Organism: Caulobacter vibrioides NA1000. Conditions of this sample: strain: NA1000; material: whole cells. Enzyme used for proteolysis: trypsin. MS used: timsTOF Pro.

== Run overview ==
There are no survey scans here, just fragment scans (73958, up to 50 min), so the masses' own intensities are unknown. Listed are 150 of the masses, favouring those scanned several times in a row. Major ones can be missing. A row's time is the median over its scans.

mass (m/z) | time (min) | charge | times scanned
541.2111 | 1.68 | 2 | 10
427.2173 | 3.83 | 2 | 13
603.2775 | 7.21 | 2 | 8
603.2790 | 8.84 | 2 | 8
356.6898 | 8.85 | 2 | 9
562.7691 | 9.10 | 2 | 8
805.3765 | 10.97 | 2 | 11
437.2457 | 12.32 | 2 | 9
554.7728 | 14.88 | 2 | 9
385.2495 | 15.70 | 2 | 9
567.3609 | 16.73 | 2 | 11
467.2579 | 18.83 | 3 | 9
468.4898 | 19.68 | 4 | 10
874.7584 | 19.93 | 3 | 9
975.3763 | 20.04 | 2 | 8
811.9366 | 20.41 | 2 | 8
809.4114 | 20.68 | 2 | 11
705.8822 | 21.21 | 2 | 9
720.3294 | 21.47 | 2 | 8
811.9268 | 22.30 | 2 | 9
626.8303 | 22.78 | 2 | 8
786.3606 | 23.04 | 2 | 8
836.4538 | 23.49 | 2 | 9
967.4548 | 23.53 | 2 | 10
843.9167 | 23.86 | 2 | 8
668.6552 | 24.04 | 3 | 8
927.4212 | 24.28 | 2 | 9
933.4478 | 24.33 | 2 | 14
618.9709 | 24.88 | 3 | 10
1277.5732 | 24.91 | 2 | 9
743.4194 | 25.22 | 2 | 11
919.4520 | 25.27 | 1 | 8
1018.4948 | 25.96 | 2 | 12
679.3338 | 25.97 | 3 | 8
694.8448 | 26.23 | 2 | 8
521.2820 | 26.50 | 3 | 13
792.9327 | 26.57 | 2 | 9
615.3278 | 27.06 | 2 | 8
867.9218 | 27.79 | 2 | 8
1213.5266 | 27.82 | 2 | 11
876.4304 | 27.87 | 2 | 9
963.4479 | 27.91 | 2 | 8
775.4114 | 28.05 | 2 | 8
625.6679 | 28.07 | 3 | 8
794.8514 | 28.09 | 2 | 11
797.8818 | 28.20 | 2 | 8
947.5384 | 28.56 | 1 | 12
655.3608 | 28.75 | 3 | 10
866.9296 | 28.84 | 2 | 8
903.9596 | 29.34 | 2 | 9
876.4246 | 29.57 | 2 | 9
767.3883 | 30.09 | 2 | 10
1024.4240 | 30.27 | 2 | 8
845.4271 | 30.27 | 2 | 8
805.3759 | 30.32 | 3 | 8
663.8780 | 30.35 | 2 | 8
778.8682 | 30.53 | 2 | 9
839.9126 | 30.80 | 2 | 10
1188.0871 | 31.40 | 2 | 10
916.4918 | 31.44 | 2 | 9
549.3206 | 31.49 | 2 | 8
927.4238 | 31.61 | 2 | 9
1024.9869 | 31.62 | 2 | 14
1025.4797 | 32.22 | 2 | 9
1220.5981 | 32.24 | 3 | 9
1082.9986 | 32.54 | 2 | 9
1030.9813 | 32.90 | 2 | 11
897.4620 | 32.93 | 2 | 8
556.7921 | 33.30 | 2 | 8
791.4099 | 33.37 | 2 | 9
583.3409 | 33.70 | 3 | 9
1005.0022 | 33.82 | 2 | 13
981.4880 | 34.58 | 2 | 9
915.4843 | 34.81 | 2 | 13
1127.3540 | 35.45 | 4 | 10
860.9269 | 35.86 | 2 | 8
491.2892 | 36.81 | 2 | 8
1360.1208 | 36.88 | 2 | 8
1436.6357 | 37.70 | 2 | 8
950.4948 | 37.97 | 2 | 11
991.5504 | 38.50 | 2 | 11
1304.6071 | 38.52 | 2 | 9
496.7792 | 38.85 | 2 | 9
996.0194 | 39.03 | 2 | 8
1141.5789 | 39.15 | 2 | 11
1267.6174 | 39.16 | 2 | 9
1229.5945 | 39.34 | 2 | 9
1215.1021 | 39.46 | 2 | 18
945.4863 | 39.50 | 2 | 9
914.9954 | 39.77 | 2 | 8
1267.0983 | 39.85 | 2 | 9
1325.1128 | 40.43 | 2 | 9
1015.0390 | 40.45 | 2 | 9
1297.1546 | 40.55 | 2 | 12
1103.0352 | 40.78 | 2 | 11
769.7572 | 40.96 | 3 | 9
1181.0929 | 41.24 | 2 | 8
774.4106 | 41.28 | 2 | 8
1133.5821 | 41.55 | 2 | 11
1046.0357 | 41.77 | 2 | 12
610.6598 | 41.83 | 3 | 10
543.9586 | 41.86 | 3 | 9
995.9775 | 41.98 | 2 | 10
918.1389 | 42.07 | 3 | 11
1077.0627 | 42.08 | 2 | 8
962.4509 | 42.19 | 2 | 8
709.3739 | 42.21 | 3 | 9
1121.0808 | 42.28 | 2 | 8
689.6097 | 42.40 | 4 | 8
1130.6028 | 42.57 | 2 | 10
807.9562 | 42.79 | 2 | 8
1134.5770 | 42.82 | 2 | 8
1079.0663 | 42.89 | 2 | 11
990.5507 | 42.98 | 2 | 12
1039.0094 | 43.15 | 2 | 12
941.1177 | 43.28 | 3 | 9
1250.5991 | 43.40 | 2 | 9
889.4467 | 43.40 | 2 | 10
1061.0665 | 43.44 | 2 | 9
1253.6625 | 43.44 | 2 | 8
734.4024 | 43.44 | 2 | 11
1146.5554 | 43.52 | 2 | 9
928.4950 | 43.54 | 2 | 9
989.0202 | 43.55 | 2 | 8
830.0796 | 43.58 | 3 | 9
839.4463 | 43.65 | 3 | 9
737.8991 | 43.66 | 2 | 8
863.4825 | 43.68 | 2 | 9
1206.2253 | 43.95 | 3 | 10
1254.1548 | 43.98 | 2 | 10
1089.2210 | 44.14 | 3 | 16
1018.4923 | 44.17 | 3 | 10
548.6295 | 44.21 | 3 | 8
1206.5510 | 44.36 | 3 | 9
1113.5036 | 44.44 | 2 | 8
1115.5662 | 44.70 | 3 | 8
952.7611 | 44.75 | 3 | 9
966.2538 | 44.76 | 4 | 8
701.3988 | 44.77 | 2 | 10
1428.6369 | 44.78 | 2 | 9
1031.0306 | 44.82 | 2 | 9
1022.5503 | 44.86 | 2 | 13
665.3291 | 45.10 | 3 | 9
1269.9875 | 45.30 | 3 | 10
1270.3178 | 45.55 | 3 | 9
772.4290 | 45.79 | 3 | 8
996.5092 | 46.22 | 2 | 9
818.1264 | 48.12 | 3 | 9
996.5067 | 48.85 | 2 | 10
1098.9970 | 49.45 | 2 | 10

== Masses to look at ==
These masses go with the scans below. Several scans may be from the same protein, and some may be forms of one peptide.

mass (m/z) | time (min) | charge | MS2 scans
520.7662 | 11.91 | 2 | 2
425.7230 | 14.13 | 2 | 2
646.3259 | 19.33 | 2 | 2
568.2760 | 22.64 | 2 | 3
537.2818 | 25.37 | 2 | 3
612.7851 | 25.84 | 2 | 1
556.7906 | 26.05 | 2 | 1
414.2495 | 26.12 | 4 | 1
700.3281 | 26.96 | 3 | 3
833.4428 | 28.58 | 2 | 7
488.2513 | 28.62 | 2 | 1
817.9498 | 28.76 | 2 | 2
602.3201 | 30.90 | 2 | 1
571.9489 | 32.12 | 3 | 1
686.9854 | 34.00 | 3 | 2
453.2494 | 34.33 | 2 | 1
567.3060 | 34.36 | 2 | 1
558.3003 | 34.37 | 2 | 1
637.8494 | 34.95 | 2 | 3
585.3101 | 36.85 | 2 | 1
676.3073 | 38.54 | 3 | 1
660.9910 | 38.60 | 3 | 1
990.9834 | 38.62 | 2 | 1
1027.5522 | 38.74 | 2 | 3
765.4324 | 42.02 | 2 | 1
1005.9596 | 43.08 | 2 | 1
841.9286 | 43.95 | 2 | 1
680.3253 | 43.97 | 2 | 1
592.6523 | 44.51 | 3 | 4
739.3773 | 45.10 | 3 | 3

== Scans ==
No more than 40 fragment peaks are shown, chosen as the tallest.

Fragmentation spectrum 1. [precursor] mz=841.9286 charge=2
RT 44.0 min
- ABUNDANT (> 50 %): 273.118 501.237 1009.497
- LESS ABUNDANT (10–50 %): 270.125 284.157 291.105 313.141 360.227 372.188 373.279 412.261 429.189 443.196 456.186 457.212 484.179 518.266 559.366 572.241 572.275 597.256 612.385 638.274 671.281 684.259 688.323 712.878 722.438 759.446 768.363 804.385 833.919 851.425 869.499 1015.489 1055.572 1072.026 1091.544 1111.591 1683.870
Peak annotations: y3 373.279, y4 559.366, y10 1111.591, b3 273.118, b4 372.188, b5 501.237, b6 572.275
Sequence: SGQVEAGAGFGYWLLK (prob. 90%)

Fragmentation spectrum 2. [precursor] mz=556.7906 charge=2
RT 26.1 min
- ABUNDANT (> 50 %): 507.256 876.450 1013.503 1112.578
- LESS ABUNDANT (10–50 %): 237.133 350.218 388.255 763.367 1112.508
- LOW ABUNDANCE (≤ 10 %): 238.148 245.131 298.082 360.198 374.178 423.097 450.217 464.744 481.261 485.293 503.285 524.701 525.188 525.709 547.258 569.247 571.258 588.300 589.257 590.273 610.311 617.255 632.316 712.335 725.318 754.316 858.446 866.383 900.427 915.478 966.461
Peak annotations: y4 388.255, y5 503.285, y6 632.316, y7 763.367, y8 876.450, y9 1013.503, y9++ 507.256, b2 237.133, b3 350.218, b4 481.261, b5 610.311, b6 725.318, b9 966.461, y8-H2O 858.446, parent 1112.578, int. LM 245.131
Sequence: VHLMEDAGLK (prob. 99%)

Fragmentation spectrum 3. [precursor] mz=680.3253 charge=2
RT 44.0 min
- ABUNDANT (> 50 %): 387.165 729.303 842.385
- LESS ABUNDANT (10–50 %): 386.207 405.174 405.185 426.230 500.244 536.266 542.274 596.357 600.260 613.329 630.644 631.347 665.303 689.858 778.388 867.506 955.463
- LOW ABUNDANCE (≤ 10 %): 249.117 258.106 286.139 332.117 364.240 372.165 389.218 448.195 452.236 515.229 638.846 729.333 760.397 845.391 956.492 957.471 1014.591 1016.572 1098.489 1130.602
Peak annotations: y4 600.260, y5 729.303, y6 842.385, y7 955.463, y8++ 542.274, b3 405.174, b5 631.347, b6 760.397, y4-CH4SO 536.266, y5-CH4SO 665.303, y6-CH4SO 778.388, b3-H2O 387.165, b4-H2O 500.244, b5-H2O 613.329, int. FQL 389.218
Sequence: EFQLLEFM[+15.9949]MR (prob. 55%); or EFQLLEFMM[+15.9949]R (prob. 40%)

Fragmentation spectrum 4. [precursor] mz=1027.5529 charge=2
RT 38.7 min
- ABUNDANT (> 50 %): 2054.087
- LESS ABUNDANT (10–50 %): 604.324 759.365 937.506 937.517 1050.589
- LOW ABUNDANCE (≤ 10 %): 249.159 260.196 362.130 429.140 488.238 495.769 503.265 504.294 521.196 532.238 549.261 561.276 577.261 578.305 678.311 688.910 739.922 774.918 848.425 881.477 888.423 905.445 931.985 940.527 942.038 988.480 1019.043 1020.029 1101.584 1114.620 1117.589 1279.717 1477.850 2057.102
Peak annotations: y2 260.196, y5 604.324, y8 937.506, y9 1050.589, y12++ 688.910, y13 1477.850, b6 577.261, b7 678.311, b9 905.445, b11 1117.589, b8-H2O 759.365, b9-NH3 888.423, parent-NH3++ 1019.043, parent 2054.087
Sequence: GDYLGATVQVIPHVTNEIK (prob. 90%)

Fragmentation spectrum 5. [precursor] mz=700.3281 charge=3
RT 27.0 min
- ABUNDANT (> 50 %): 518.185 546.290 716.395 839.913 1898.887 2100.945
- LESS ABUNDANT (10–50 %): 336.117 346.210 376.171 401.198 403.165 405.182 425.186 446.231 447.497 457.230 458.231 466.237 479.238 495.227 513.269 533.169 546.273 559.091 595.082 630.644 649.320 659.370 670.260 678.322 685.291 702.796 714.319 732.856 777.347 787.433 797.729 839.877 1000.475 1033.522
Peak annotations: y3 346.210, y5 546.290, y6 659.370, y7 716.395, y8 787.433, y15++ 732.856, y17++ 839.913, y19 1898.887, b16++ 777.347, y4-NH3 458.231, b4-H2O 403.165, b5-H2O 518.185, int. GYD 336.117
Sequence: EAGYDVAHAPDGEAGLAEAQK (prob. 90%)

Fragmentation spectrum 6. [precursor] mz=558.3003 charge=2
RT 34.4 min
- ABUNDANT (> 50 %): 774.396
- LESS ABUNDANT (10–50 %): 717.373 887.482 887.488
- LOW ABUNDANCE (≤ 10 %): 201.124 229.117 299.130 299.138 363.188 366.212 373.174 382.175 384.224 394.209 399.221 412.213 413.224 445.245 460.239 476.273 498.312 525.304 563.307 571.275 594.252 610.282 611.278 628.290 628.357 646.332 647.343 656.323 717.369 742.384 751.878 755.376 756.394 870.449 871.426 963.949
Peak annotations: y3 363.188, y4 476.273, y5 563.307, y6 646.332, y7 717.373, y8 774.396, y9 887.482, b2 229.117, b4 399.221, y8-H2O 756.394, y9-NH3 870.449, a2 201.124
Sequence: DLLGAT[-18.0106]SITDK (prob. 80%); or DLLGATS[-18.0106]ITDK (prob. 10%)

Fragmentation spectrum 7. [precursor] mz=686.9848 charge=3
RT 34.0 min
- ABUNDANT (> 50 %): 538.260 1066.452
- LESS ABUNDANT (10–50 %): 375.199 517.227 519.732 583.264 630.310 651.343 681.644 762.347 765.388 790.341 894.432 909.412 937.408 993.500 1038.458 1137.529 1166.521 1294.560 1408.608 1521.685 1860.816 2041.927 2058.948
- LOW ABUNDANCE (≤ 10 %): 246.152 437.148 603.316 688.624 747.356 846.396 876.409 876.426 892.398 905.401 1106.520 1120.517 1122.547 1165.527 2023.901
Peak annotations: y3 375.199, y4 538.260, y5 651.343, y6 765.388, y7 894.432, y8 993.500, y9 1122.547, b5 517.227, b6 630.310, b7 790.341, b8 937.408, b9 1066.452, b10 1165.527, b10++ 583.264, b11 1294.560, b12 1408.608, b13 1521.685, y7-H2O 876.426, a7 762.347, a8 909.412, a9 1038.458, a10 1137.529, parent 2058.948, int. C[+57.0215]FE 437.148
Sequence: GGQHHIC[+57.0215]FEVENIYEAR (prob. 99%)

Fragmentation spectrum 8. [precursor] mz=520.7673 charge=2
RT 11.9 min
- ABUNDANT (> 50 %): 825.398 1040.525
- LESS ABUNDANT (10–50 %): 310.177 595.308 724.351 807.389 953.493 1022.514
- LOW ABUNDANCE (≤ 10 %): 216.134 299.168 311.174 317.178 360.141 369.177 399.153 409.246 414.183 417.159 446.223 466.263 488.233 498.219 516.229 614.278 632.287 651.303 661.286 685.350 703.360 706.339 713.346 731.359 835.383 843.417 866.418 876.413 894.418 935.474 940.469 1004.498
Peak annotations: y2 310.177, y3 409.246, y4 466.263, y5 595.308, y6 724.351, y7 825.398, y8 953.493, b2 216.134, b3 317.178, b4 446.223, b6 632.287, b7 731.359, b8 894.418, y6-H2O 706.339, y7-H2O 807.389, y8-H2O 935.474, b3-H2O 299.168, b6-H2O 614.278, b7-H2O 713.346, b8-H2O 876.413, a7 703.360, parent 1040.525, int. TEE 360.141, int. TEEG 417.159, int. KTEE 488.233
Sequence: SKTEEGVYK (prob. 99%)

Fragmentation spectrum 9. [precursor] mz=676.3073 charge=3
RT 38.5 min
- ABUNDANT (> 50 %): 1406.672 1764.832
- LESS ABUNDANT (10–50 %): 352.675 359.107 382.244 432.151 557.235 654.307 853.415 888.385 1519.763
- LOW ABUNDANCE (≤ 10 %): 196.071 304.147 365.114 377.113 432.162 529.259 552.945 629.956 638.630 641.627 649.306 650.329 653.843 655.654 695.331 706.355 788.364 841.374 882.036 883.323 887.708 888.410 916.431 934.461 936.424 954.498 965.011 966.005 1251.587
Peak annotations: y5++ 304.147, y6++ 352.675, y11++ 654.307, y12 1406.672, y13 1519.763, y16 1764.832, b4 377.113, b17++ 936.424, y7-NH3 788.364, y8-H2O 916.431, y12-NH3++ 695.331, b4-H2O 359.107, b6-CH4SO 557.235
Sequence: DM[+15.9949]GGMLVELMETPKDAHH (prob. 85%)

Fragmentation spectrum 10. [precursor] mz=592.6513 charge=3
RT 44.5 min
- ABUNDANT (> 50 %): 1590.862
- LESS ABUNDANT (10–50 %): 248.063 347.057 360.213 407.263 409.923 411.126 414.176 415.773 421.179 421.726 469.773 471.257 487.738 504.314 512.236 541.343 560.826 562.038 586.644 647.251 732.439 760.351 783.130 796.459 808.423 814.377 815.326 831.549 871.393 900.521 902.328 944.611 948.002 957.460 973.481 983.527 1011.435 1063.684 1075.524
Peak annotations: y3 407.263, y4 504.314, y8 944.611, y9++ 541.343, y13 1590.862, parent-H2O+++ 586.644
Sequence: GQSC[+57.0215]YVHLTLLPFIK (prob. 90%)

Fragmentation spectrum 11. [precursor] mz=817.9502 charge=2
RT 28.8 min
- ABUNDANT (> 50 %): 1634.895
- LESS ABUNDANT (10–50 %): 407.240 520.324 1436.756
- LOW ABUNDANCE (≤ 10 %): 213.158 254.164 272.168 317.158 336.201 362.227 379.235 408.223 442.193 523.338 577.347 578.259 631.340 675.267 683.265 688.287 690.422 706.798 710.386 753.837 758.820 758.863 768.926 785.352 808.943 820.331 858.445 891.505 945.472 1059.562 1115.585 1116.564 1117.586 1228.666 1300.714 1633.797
Peak annotations: y2 272.168, y9 858.445, y10 945.472, y12 1115.585, y13 1228.666, y15 1436.756, b3 336.201, b4 407.240, b5 520.324, b6 577.347, b7 690.422, b9 891.505, parent-H2O++ 808.943, parent 1634.895
Sequence: VVHAIGLSNSGGASIPR (prob. 99%)

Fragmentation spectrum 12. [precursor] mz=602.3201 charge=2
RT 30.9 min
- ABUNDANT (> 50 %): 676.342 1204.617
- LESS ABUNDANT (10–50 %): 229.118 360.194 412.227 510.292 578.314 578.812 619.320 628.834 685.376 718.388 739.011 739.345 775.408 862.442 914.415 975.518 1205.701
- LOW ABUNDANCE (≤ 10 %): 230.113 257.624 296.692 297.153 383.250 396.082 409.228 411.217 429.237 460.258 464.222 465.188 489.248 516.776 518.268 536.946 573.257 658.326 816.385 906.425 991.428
Peak annotations: y4 360.194, y6 518.268, y7 619.320, y8 676.342, y9 775.408, y10 862.442, y11 975.518, b2 229.118, b4 429.237, y8-H2O 658.326, b4-H2O 411.217, b5-H2O 510.292
Sequence: DILSVGTSAGGAR (prob. 99%)

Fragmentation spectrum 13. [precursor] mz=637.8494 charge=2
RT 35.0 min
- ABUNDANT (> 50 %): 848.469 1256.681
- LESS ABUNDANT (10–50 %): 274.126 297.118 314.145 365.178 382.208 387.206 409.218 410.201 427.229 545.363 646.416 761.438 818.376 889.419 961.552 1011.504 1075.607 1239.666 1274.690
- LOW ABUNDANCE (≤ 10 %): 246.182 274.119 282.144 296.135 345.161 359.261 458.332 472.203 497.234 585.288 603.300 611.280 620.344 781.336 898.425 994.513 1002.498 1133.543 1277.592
Peak annotations: y2 246.182, y3 359.261, y4 458.332, y5 545.363, y6 646.416, y7 761.438, y8 848.469, y9 961.552, y10 1075.607, b3 314.145, b4 427.229, b3-H2O 296.135, b3-NH3 297.118, b4-H2O 409.218, b4-NH3 410.201, b5-NH3 497.234, b6-H2O 611.280, b9-H2O 898.425, b10-H2O 1011.504, parent 1274.690
Sequence: QANISDTSVIVK (prob. 99%)

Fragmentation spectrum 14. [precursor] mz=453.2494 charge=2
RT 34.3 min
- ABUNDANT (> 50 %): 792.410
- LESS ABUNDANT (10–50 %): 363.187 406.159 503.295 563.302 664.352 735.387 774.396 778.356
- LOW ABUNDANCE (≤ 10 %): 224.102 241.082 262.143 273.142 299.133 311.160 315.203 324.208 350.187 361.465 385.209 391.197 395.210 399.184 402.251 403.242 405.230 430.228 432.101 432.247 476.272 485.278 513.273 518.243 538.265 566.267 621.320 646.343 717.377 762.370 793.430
Peak annotations: y2 262.143, y3 363.187, y4 476.272, y5 563.302, y6 664.352, y7 735.387, y8 792.410, b5 430.228, y6-H2O 646.343, y7-H2O 717.377, y8-H2O 774.396
Sequence: LGATSITDK (prob. 99%)

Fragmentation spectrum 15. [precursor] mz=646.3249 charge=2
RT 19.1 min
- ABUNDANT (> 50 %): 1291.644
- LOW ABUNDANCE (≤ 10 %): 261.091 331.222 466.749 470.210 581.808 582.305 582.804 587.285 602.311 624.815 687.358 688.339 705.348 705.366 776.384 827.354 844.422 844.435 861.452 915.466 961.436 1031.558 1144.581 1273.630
Peak annotations: y2 331.222, y6 705.366, y8 861.452, y9++ 466.749, y10 1031.558, y11++ 581.808, b2 261.091, b6 587.285, b10 961.436, y6-H2O 687.358, y6-NH3 688.339, y8-NH3 844.422, y9-NH3 915.466, y11-H2O 1144.581, b5-H2O 470.210, parent 1291.644, y11++ isotope 582.305
Sequence: EMVAGVSTADRR (prob. 99%)

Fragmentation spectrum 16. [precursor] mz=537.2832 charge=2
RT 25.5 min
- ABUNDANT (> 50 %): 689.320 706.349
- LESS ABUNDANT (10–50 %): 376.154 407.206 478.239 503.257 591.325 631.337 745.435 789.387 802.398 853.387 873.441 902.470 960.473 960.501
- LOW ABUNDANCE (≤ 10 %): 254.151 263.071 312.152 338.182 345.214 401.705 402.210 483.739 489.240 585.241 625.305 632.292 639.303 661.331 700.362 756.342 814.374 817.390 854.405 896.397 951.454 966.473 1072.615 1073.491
Peak annotations: y4 503.257, y5 632.292, y6 689.320, y7 802.398, y7++ 401.705, y8 873.441, y9 960.473, b3-H2O 254.151
Sequence: LSALGEVNDR (prob. 99%)

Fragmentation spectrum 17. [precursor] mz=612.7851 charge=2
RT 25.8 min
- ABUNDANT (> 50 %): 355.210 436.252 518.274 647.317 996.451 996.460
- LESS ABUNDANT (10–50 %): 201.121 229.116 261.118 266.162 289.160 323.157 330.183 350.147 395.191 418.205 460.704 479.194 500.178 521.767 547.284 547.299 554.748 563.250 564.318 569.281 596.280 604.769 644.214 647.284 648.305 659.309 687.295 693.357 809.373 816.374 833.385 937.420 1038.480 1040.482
Peak annotations: y4 436.252, y5 564.318, y6 693.357, y8 937.420, y9 1038.480, y2-NH3 201.121, y5-NH3 547.284, y8-NH3++ 460.704
Sequence: WTEDEQAFAK (prob. 90%)

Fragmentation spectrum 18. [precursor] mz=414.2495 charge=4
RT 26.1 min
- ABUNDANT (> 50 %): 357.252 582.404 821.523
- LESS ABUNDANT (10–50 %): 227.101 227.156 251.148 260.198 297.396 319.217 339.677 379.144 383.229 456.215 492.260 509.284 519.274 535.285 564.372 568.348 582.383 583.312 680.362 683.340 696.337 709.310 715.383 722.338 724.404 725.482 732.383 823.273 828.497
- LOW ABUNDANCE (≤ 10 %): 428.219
Peak annotations: y2 260.198, y3 357.252, y5 582.404, y8 821.523, b2 251.148, b9-H2O++ 492.260, int. PEDLK 583.312, int. PEDLKP 680.362
Sequence: LHPEDLKPAAPKPLK (prob. 90%)

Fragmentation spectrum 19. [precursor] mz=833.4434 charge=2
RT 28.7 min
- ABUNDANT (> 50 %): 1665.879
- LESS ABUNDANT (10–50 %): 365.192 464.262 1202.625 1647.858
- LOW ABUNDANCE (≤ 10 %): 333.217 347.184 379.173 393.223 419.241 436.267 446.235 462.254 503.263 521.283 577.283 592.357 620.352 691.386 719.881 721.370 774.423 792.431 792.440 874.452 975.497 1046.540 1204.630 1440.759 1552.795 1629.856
Peak annotations: y3 333.217, y4 462.254, y5 577.283, y8 874.452, y9 975.497, y10 1046.540, y12 1202.625, y14++ 719.881, y15 1552.795, b3 365.192, b4 464.262, b5 521.283, b6 620.352, b7 691.386, b8 792.440, b12 1204.630, b3-H2O 347.184, b8-H2O 774.423, a4 436.267, a6 592.357, parent 1665.879, int. HVGV 393.223
Sequence: LNHVGVATPSIDESVK (prob. 99%)

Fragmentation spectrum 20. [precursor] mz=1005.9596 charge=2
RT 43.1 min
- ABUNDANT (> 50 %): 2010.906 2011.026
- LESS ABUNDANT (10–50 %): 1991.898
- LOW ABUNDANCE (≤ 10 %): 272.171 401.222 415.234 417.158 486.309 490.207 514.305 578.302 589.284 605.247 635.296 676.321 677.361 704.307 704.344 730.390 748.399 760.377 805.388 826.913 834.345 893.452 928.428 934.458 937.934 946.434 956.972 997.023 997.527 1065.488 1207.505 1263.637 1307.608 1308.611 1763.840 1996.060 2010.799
Peak annotations: y6 704.344, y7 805.388, y9 1065.488, y11 1307.608, y13++ 760.377, b6 605.247, b7 704.307, b9 946.434, b17++ 928.428, y5-H2O 589.284, parent 2010.906, y11 isotope 1308.611
Sequence: DMGGMLVELMETPKDAHH (prob. 90%)

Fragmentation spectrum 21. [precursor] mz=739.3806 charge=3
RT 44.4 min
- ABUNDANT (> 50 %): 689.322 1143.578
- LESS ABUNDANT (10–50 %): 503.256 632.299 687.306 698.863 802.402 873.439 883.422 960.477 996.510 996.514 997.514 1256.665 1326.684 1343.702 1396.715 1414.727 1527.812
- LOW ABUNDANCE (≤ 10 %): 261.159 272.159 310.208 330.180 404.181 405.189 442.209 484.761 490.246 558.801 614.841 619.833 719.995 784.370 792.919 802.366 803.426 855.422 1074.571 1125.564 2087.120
Relative to scan 16, the neutral mass is about 1142.57 Da heavier. Shared peaks include scan 16's y4, y5, y6, y7, y8 and y9.
Peak annotations: y4 503.256, y5 632.299, y6 689.322, y7 802.402, y8 873.439, y9 960.477, b6 687.306, b7 784.370, b8 883.422, b8++ 442.209, b9 996.510, b10 1143.578, b11 1256.665, b12 1343.702, b13 1414.727, b14 1527.812, b15++ 792.919, y8-H2O 855.422, b9-NH3++ 490.246, b10-H2O 1125.564, b11-H2O++ 619.833, b12-NH3 1326.684, b13-H2O 1396.715, b13-H2O++ 698.863, int. LF 261.159, int. LSA 272.159
Sequence: REGDQTPVLFLSALGEVNDR (prob. 99%)

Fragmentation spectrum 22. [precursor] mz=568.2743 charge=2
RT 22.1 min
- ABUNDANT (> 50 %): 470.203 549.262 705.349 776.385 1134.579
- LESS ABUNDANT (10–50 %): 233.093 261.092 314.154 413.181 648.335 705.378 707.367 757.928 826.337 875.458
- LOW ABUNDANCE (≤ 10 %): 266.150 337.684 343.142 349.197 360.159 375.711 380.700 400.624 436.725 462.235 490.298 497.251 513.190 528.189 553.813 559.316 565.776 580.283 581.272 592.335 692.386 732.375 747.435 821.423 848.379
Compared with scan 15, the neutral mass is about 156.10 Da lighter. Recurring here: scan 15's b2. Shifted by that mass: scan 15's y6 to 549.262 (y5 here), y8 to 705.349 (y7 here), y10 to 875.458 (y9 here).
Peak annotations: y4 462.235, y5 549.262, y6 648.335, y7 705.349, y8 776.385, y9 875.458, b2 261.092, b3 360.159, b4-H2O 413.181, b5-H2O 470.203, a2 233.093
Sequence: EMVAGVSTADR (prob. 99%)

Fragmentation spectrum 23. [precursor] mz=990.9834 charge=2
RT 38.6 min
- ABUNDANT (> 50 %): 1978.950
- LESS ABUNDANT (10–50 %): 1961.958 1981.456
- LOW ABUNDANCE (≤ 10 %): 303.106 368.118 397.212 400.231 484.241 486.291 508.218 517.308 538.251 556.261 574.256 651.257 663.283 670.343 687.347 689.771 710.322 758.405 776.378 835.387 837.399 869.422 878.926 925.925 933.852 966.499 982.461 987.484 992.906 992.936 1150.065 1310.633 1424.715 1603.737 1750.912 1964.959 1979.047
Peak annotations: y4 486.291, y14 1750.912, b3 368.118, b5 651.257, parent-NH3++ 982.461
Sequence: DDHPWFIGVQYHPELK (prob. 90%)

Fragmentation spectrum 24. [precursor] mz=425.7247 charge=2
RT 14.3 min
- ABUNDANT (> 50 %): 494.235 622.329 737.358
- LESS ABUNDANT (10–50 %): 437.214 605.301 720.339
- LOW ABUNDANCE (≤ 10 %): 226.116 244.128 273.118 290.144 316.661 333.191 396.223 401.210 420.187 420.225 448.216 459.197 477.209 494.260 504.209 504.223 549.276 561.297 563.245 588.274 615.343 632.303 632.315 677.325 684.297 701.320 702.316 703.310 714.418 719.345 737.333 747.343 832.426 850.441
Peak annotations: y2 290.144, y3 437.214, y4 494.235, y5 622.329, y6 737.358, b5 561.297, y2-NH3 273.118, y3-NH3 420.187, y4-NH3 477.209, y5-NH3 605.301, y6-H2O 719.345, y6-NH3 720.339, b4-H2O 396.223, parent 850.441, int. DK 244.128, int. KGF 333.191, int. DKGF 448.216
Sequence: IDKGFDR (prob. 99%)

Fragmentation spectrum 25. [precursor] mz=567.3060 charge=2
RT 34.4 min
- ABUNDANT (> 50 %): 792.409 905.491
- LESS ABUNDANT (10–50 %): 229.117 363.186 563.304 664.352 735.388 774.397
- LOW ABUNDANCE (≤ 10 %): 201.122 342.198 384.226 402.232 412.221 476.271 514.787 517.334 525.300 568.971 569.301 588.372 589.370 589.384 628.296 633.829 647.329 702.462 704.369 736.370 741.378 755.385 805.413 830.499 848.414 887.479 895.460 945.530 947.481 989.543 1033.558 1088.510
Compared with scan 14, this peptide measures about 228.11 Da heavier. The peaks in common include scan 14's y3, y4, y5, y6, y7 and y8.
Peak annotations: y3 363.186, y4 476.271, y5 563.304, y6 664.352, y7 735.388, y8 792.409, y9 905.491, b2 229.117, b3 342.198, y6-NH3 647.329, y8-H2O 774.397, y9-H2O 887.479, a2 201.122
Sequence: DLLGATSITDK (prob. 99%)
Likely interfering peptide: VSDEIALSIGK, 2+, precursor 566.31. Ions: y5 517.334, y6 588.372, y8 830.499, y9 945.530

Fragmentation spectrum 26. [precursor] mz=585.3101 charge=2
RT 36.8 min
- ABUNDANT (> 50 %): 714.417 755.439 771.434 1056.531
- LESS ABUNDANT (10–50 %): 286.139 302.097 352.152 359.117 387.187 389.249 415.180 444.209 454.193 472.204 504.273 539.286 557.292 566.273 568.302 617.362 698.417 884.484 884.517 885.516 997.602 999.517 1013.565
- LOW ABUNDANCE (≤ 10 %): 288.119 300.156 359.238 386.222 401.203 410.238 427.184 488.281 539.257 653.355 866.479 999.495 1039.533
Peak annotations: y3 359.238, y4 488.281, y6 698.417, y7 755.439, y8 884.484, y9 999.517, y10 1056.531, b3 286.139, b4 415.180, b5 472.204, y5-NH3 568.302, y8-H2O 866.479, b5-H2O 454.193, a4 387.187, a5 444.209, int. EGI 300.156, int. GDE 302.097, int. GDEG 359.117
Sequence: LGDEGIPELAR (prob. 99%)

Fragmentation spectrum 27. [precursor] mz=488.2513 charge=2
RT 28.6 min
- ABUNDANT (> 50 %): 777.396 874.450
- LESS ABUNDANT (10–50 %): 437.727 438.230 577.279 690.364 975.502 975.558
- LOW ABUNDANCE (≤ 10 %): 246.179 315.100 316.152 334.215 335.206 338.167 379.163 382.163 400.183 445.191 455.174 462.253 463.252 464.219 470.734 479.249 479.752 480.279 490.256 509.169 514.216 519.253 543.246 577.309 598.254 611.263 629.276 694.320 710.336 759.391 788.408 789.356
Compared with scan 19, the neutral mass is about 690.38 Da lighter. Shared peaks include that scan's y4, y5 and y8.
Peak annotations: y2 246.179, y4 462.253, y5 577.279, y6 690.364, y7 777.396, y8 874.450, y8++ 437.727, y7-H2O 759.391, parent-H2O++ 479.249, int. SIDE 445.191, int. PSIDES 629.276, y8++ isotope 438.230
Sequence: TPSIDESVK (prob. 99%)

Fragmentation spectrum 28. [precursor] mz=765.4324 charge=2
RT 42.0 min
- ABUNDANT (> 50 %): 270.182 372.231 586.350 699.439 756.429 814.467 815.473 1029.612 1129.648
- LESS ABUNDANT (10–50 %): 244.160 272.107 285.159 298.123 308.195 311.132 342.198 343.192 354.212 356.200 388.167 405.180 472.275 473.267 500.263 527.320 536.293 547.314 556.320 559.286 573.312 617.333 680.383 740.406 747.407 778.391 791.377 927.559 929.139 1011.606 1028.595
Peak annotations: y3 372.231, y4 473.267, y5 586.350, y6 699.439, y7 814.467, y8 927.559, y9 1028.595, y10 1129.648, b3 270.182, y3-H2O 354.212, y10-H2O++ 556.320, parent-H2O++ 756.429, int. AMTT 405.180
Sequence: VVAMTTLDLLTQPK (prob. 99%)

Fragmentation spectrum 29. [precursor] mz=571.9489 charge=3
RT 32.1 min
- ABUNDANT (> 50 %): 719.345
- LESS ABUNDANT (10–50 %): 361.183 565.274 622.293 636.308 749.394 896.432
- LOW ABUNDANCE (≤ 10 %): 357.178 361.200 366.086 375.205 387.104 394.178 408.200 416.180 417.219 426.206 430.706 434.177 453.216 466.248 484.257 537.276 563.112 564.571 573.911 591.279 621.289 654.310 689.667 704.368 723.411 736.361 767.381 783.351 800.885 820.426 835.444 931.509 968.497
Peak annotations: y3 361.183, y6 622.293, y7 719.345, y14++ 736.361, y15++ 800.885, b3 357.178, b5 565.274, b6 636.308, b7 749.394, b7++ 375.205, b8 896.432, a5 537.276
Sequence: LENAHAIM[+15.9949]VPGGFGER (prob. 99%)

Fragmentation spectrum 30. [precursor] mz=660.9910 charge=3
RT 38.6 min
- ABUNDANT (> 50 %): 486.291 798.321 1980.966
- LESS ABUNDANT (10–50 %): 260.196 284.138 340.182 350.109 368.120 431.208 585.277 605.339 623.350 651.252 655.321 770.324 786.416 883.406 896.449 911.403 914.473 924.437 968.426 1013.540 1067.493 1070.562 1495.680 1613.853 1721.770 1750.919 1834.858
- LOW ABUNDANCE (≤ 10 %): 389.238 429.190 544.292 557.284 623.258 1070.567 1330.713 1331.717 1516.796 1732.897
The same neutral mass as scan 23, at another charge and at about the same time. The peaks in common include scan 23's b3, b5, y4 and y14.
Peak annotations: y2 260.196, y3 389.238, y4 486.291, y5 623.350, y6 786.416, y7 914.473, y8 1013.540, y9 1070.562, y11 1330.713, y12 1516.796, y13 1613.853, y14 1750.919, b3 368.120, b5 651.252, b6 798.321, b7 911.403, b8 968.426, b9 1067.493, b12 1495.680, b14 1721.770, b15 1834.858, y5-H2O 605.339, y14-H2O 1732.897, b3-H2O 350.109, a5 623.258, a6 770.324, a7 883.406, parent-NH3+++ 655.321, parent 1980.966, int. PW 284.138, int. QYH 429.190, int. PWF 431.208, int. PWFI 544.292, y11 isotope 1331.717
Sequence: DDHPWFIGVQYHPELK (prob. 99%)

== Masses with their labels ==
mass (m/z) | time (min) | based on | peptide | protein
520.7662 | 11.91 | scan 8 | SKTEEGVYK | ABM family monooxygenase (A0A0H3CA45)
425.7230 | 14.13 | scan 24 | IDKGFDR | Two-component response regulator (A0A0H3CD88)
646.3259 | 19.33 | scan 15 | EMVAGVSTADRR | MuttS related protein (A0A0H3CCN6)
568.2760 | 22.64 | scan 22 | EMVAGVSTADR | MuttS related protein (A0A0H3CCN6)
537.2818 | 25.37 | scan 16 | LSALGEVNDR | Two-component response regulator (A0A0H3CD88)
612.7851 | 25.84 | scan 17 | WTEDEQAFAK | Aminobenzoyl-glutamate utilization protein B (A0A0H3C7W5)
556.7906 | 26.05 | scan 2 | VHLMEDAGLK | pyrG
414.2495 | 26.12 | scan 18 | LHPEDLKPAAPKPLK | MuttS related protein (A0A0H3CCN6)
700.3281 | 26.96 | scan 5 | EAGYDVAHAPDGEAGLAEAQK | Two-component response regulator (A0A0H3CD88)
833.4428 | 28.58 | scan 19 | LNHVGVATPSIDESVK | Methylmalonyl CoA epimerase (A0A0H3C7Z1)
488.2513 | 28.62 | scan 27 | TPSIDESVK | Methylmalonyl CoA epimerase (A0A0H3C7Z1)
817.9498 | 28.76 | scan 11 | VVHAIGLSNSGGASIPR | Membrane spanning protein (A0A0H3C508)
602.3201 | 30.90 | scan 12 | DILSVGTSAGGAR | HipA-family phosphatidylinositol 3/4-kinase (A0A0H3CA56)
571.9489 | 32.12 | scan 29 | LENAHAIM[+15.9949]VPGGFGER | pyrG
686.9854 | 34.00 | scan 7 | GGQHHIC[+57.0215]FEVENIYEAR | Methylmalonyl CoA epimerase (A0A0H3C7Z1)
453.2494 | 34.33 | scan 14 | LGATSITDK | Methylmalonyl CoA epimerase (A0A0H3C7Z1)
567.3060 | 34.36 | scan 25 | DLLGATSITDK | Methylmalonyl CoA epimerase (A0A0H3C7Z1)
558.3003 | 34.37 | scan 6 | DLLGAT[-18.0106]SITDK (site uncertain) | Methylmalonyl CoA epimerase (A0A0H3C7Z1)
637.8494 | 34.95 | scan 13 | QANISDTSVIVK | -
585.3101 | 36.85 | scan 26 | LGDEGIPELAR | Membrane spanning protein (A0A0H3C508)
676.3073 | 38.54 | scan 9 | DM[+15.9949]GGMLVELMETPKDAHH | Methylmalonyl CoA epimerase (A0A0H3C7Z1)
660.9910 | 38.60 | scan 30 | DDHPWFIGVQYHPELK | pyrG
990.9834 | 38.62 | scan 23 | DDHPWFIGVQYHPELK | pyrG
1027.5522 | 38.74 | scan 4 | GDYLGATVQVIPHVTNEIK | pyrG
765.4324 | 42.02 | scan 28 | VVAMTTLDLLTQPK | Aminobenzoyl-glutamate utilization protein B (A0A0H3C7W5)
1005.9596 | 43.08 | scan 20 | DMGGMLVELMETPKDAHH | Methylmalonyl CoA epimerase (A0A0H3C7Z1)
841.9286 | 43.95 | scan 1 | SGQVEAGAGFGYWLLK | HipA-family phosphatidylinositol 3/4-kinase (A0A0H3CA56)
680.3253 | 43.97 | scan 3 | EFQLLEFM[+15.9949]MR (site uncertain) | Two-component response regulator (A0A0H3CD88)
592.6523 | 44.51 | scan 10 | GQSC[+57.0215]YVHLTLLPFIK | pyrG
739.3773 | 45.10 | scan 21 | REGDQTPVLFLSALGEVNDR | Two-component response regulator (A0A0H3CD88)

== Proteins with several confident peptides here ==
- Scans 1 and 12: 2 peptides of HipA-family phosphatidylinositol 3/4-kinase (CCNA_02858, A0A0H3CA56). These scans cover residues 164-176 and 192-207 of its 435 residues.
- Scans 2, 4, 10, 23, 29 and 30: 5 peptides of CTP synthase (pyrG, B8GW64). These scans cover residues 105-123, 172-186, 350-365, 485-494 and 511-526 of its 550 residues.
- Scans 3, 5, 16, 21 and 24: 5 peptides of Two-component response regulator (CCNA_02845, A0A0H3CD88). These scans cover residues 22-42, 68-87, 155-164 and 202-208 of its 223 residues.
- Scans 6, 7, 9, 14, 19, 20, 25 and 27: 6 peptides of Methylmalonyl CoA epimerase (CCNA_02011, A0A0H3C7Z1). These scans cover residues 5-20, 24-34, 76-92 and 122-139 of its 139 residues.
- Scans 11 and 26: 2 peptides of Membrane spanning protein (CCNA_00312, A0A0H3C508). These scans cover residues 39-49 and 93-109 of its 133 residues.
- Scans 15, 18 and 22: 3 peptides of MuttS related protein (CCNA_03855, A0A0H3CCN6). These scans cover residues 66-80 and 163-174 of its 189 residues.
- Scans 17 and 28: 2 peptides of Aminobenzoyl-glutamate utilization protein B (CCNA_01625, A0A0H3C7W5). These scans cover residues 356-365 and 448-461 of its 539 residues.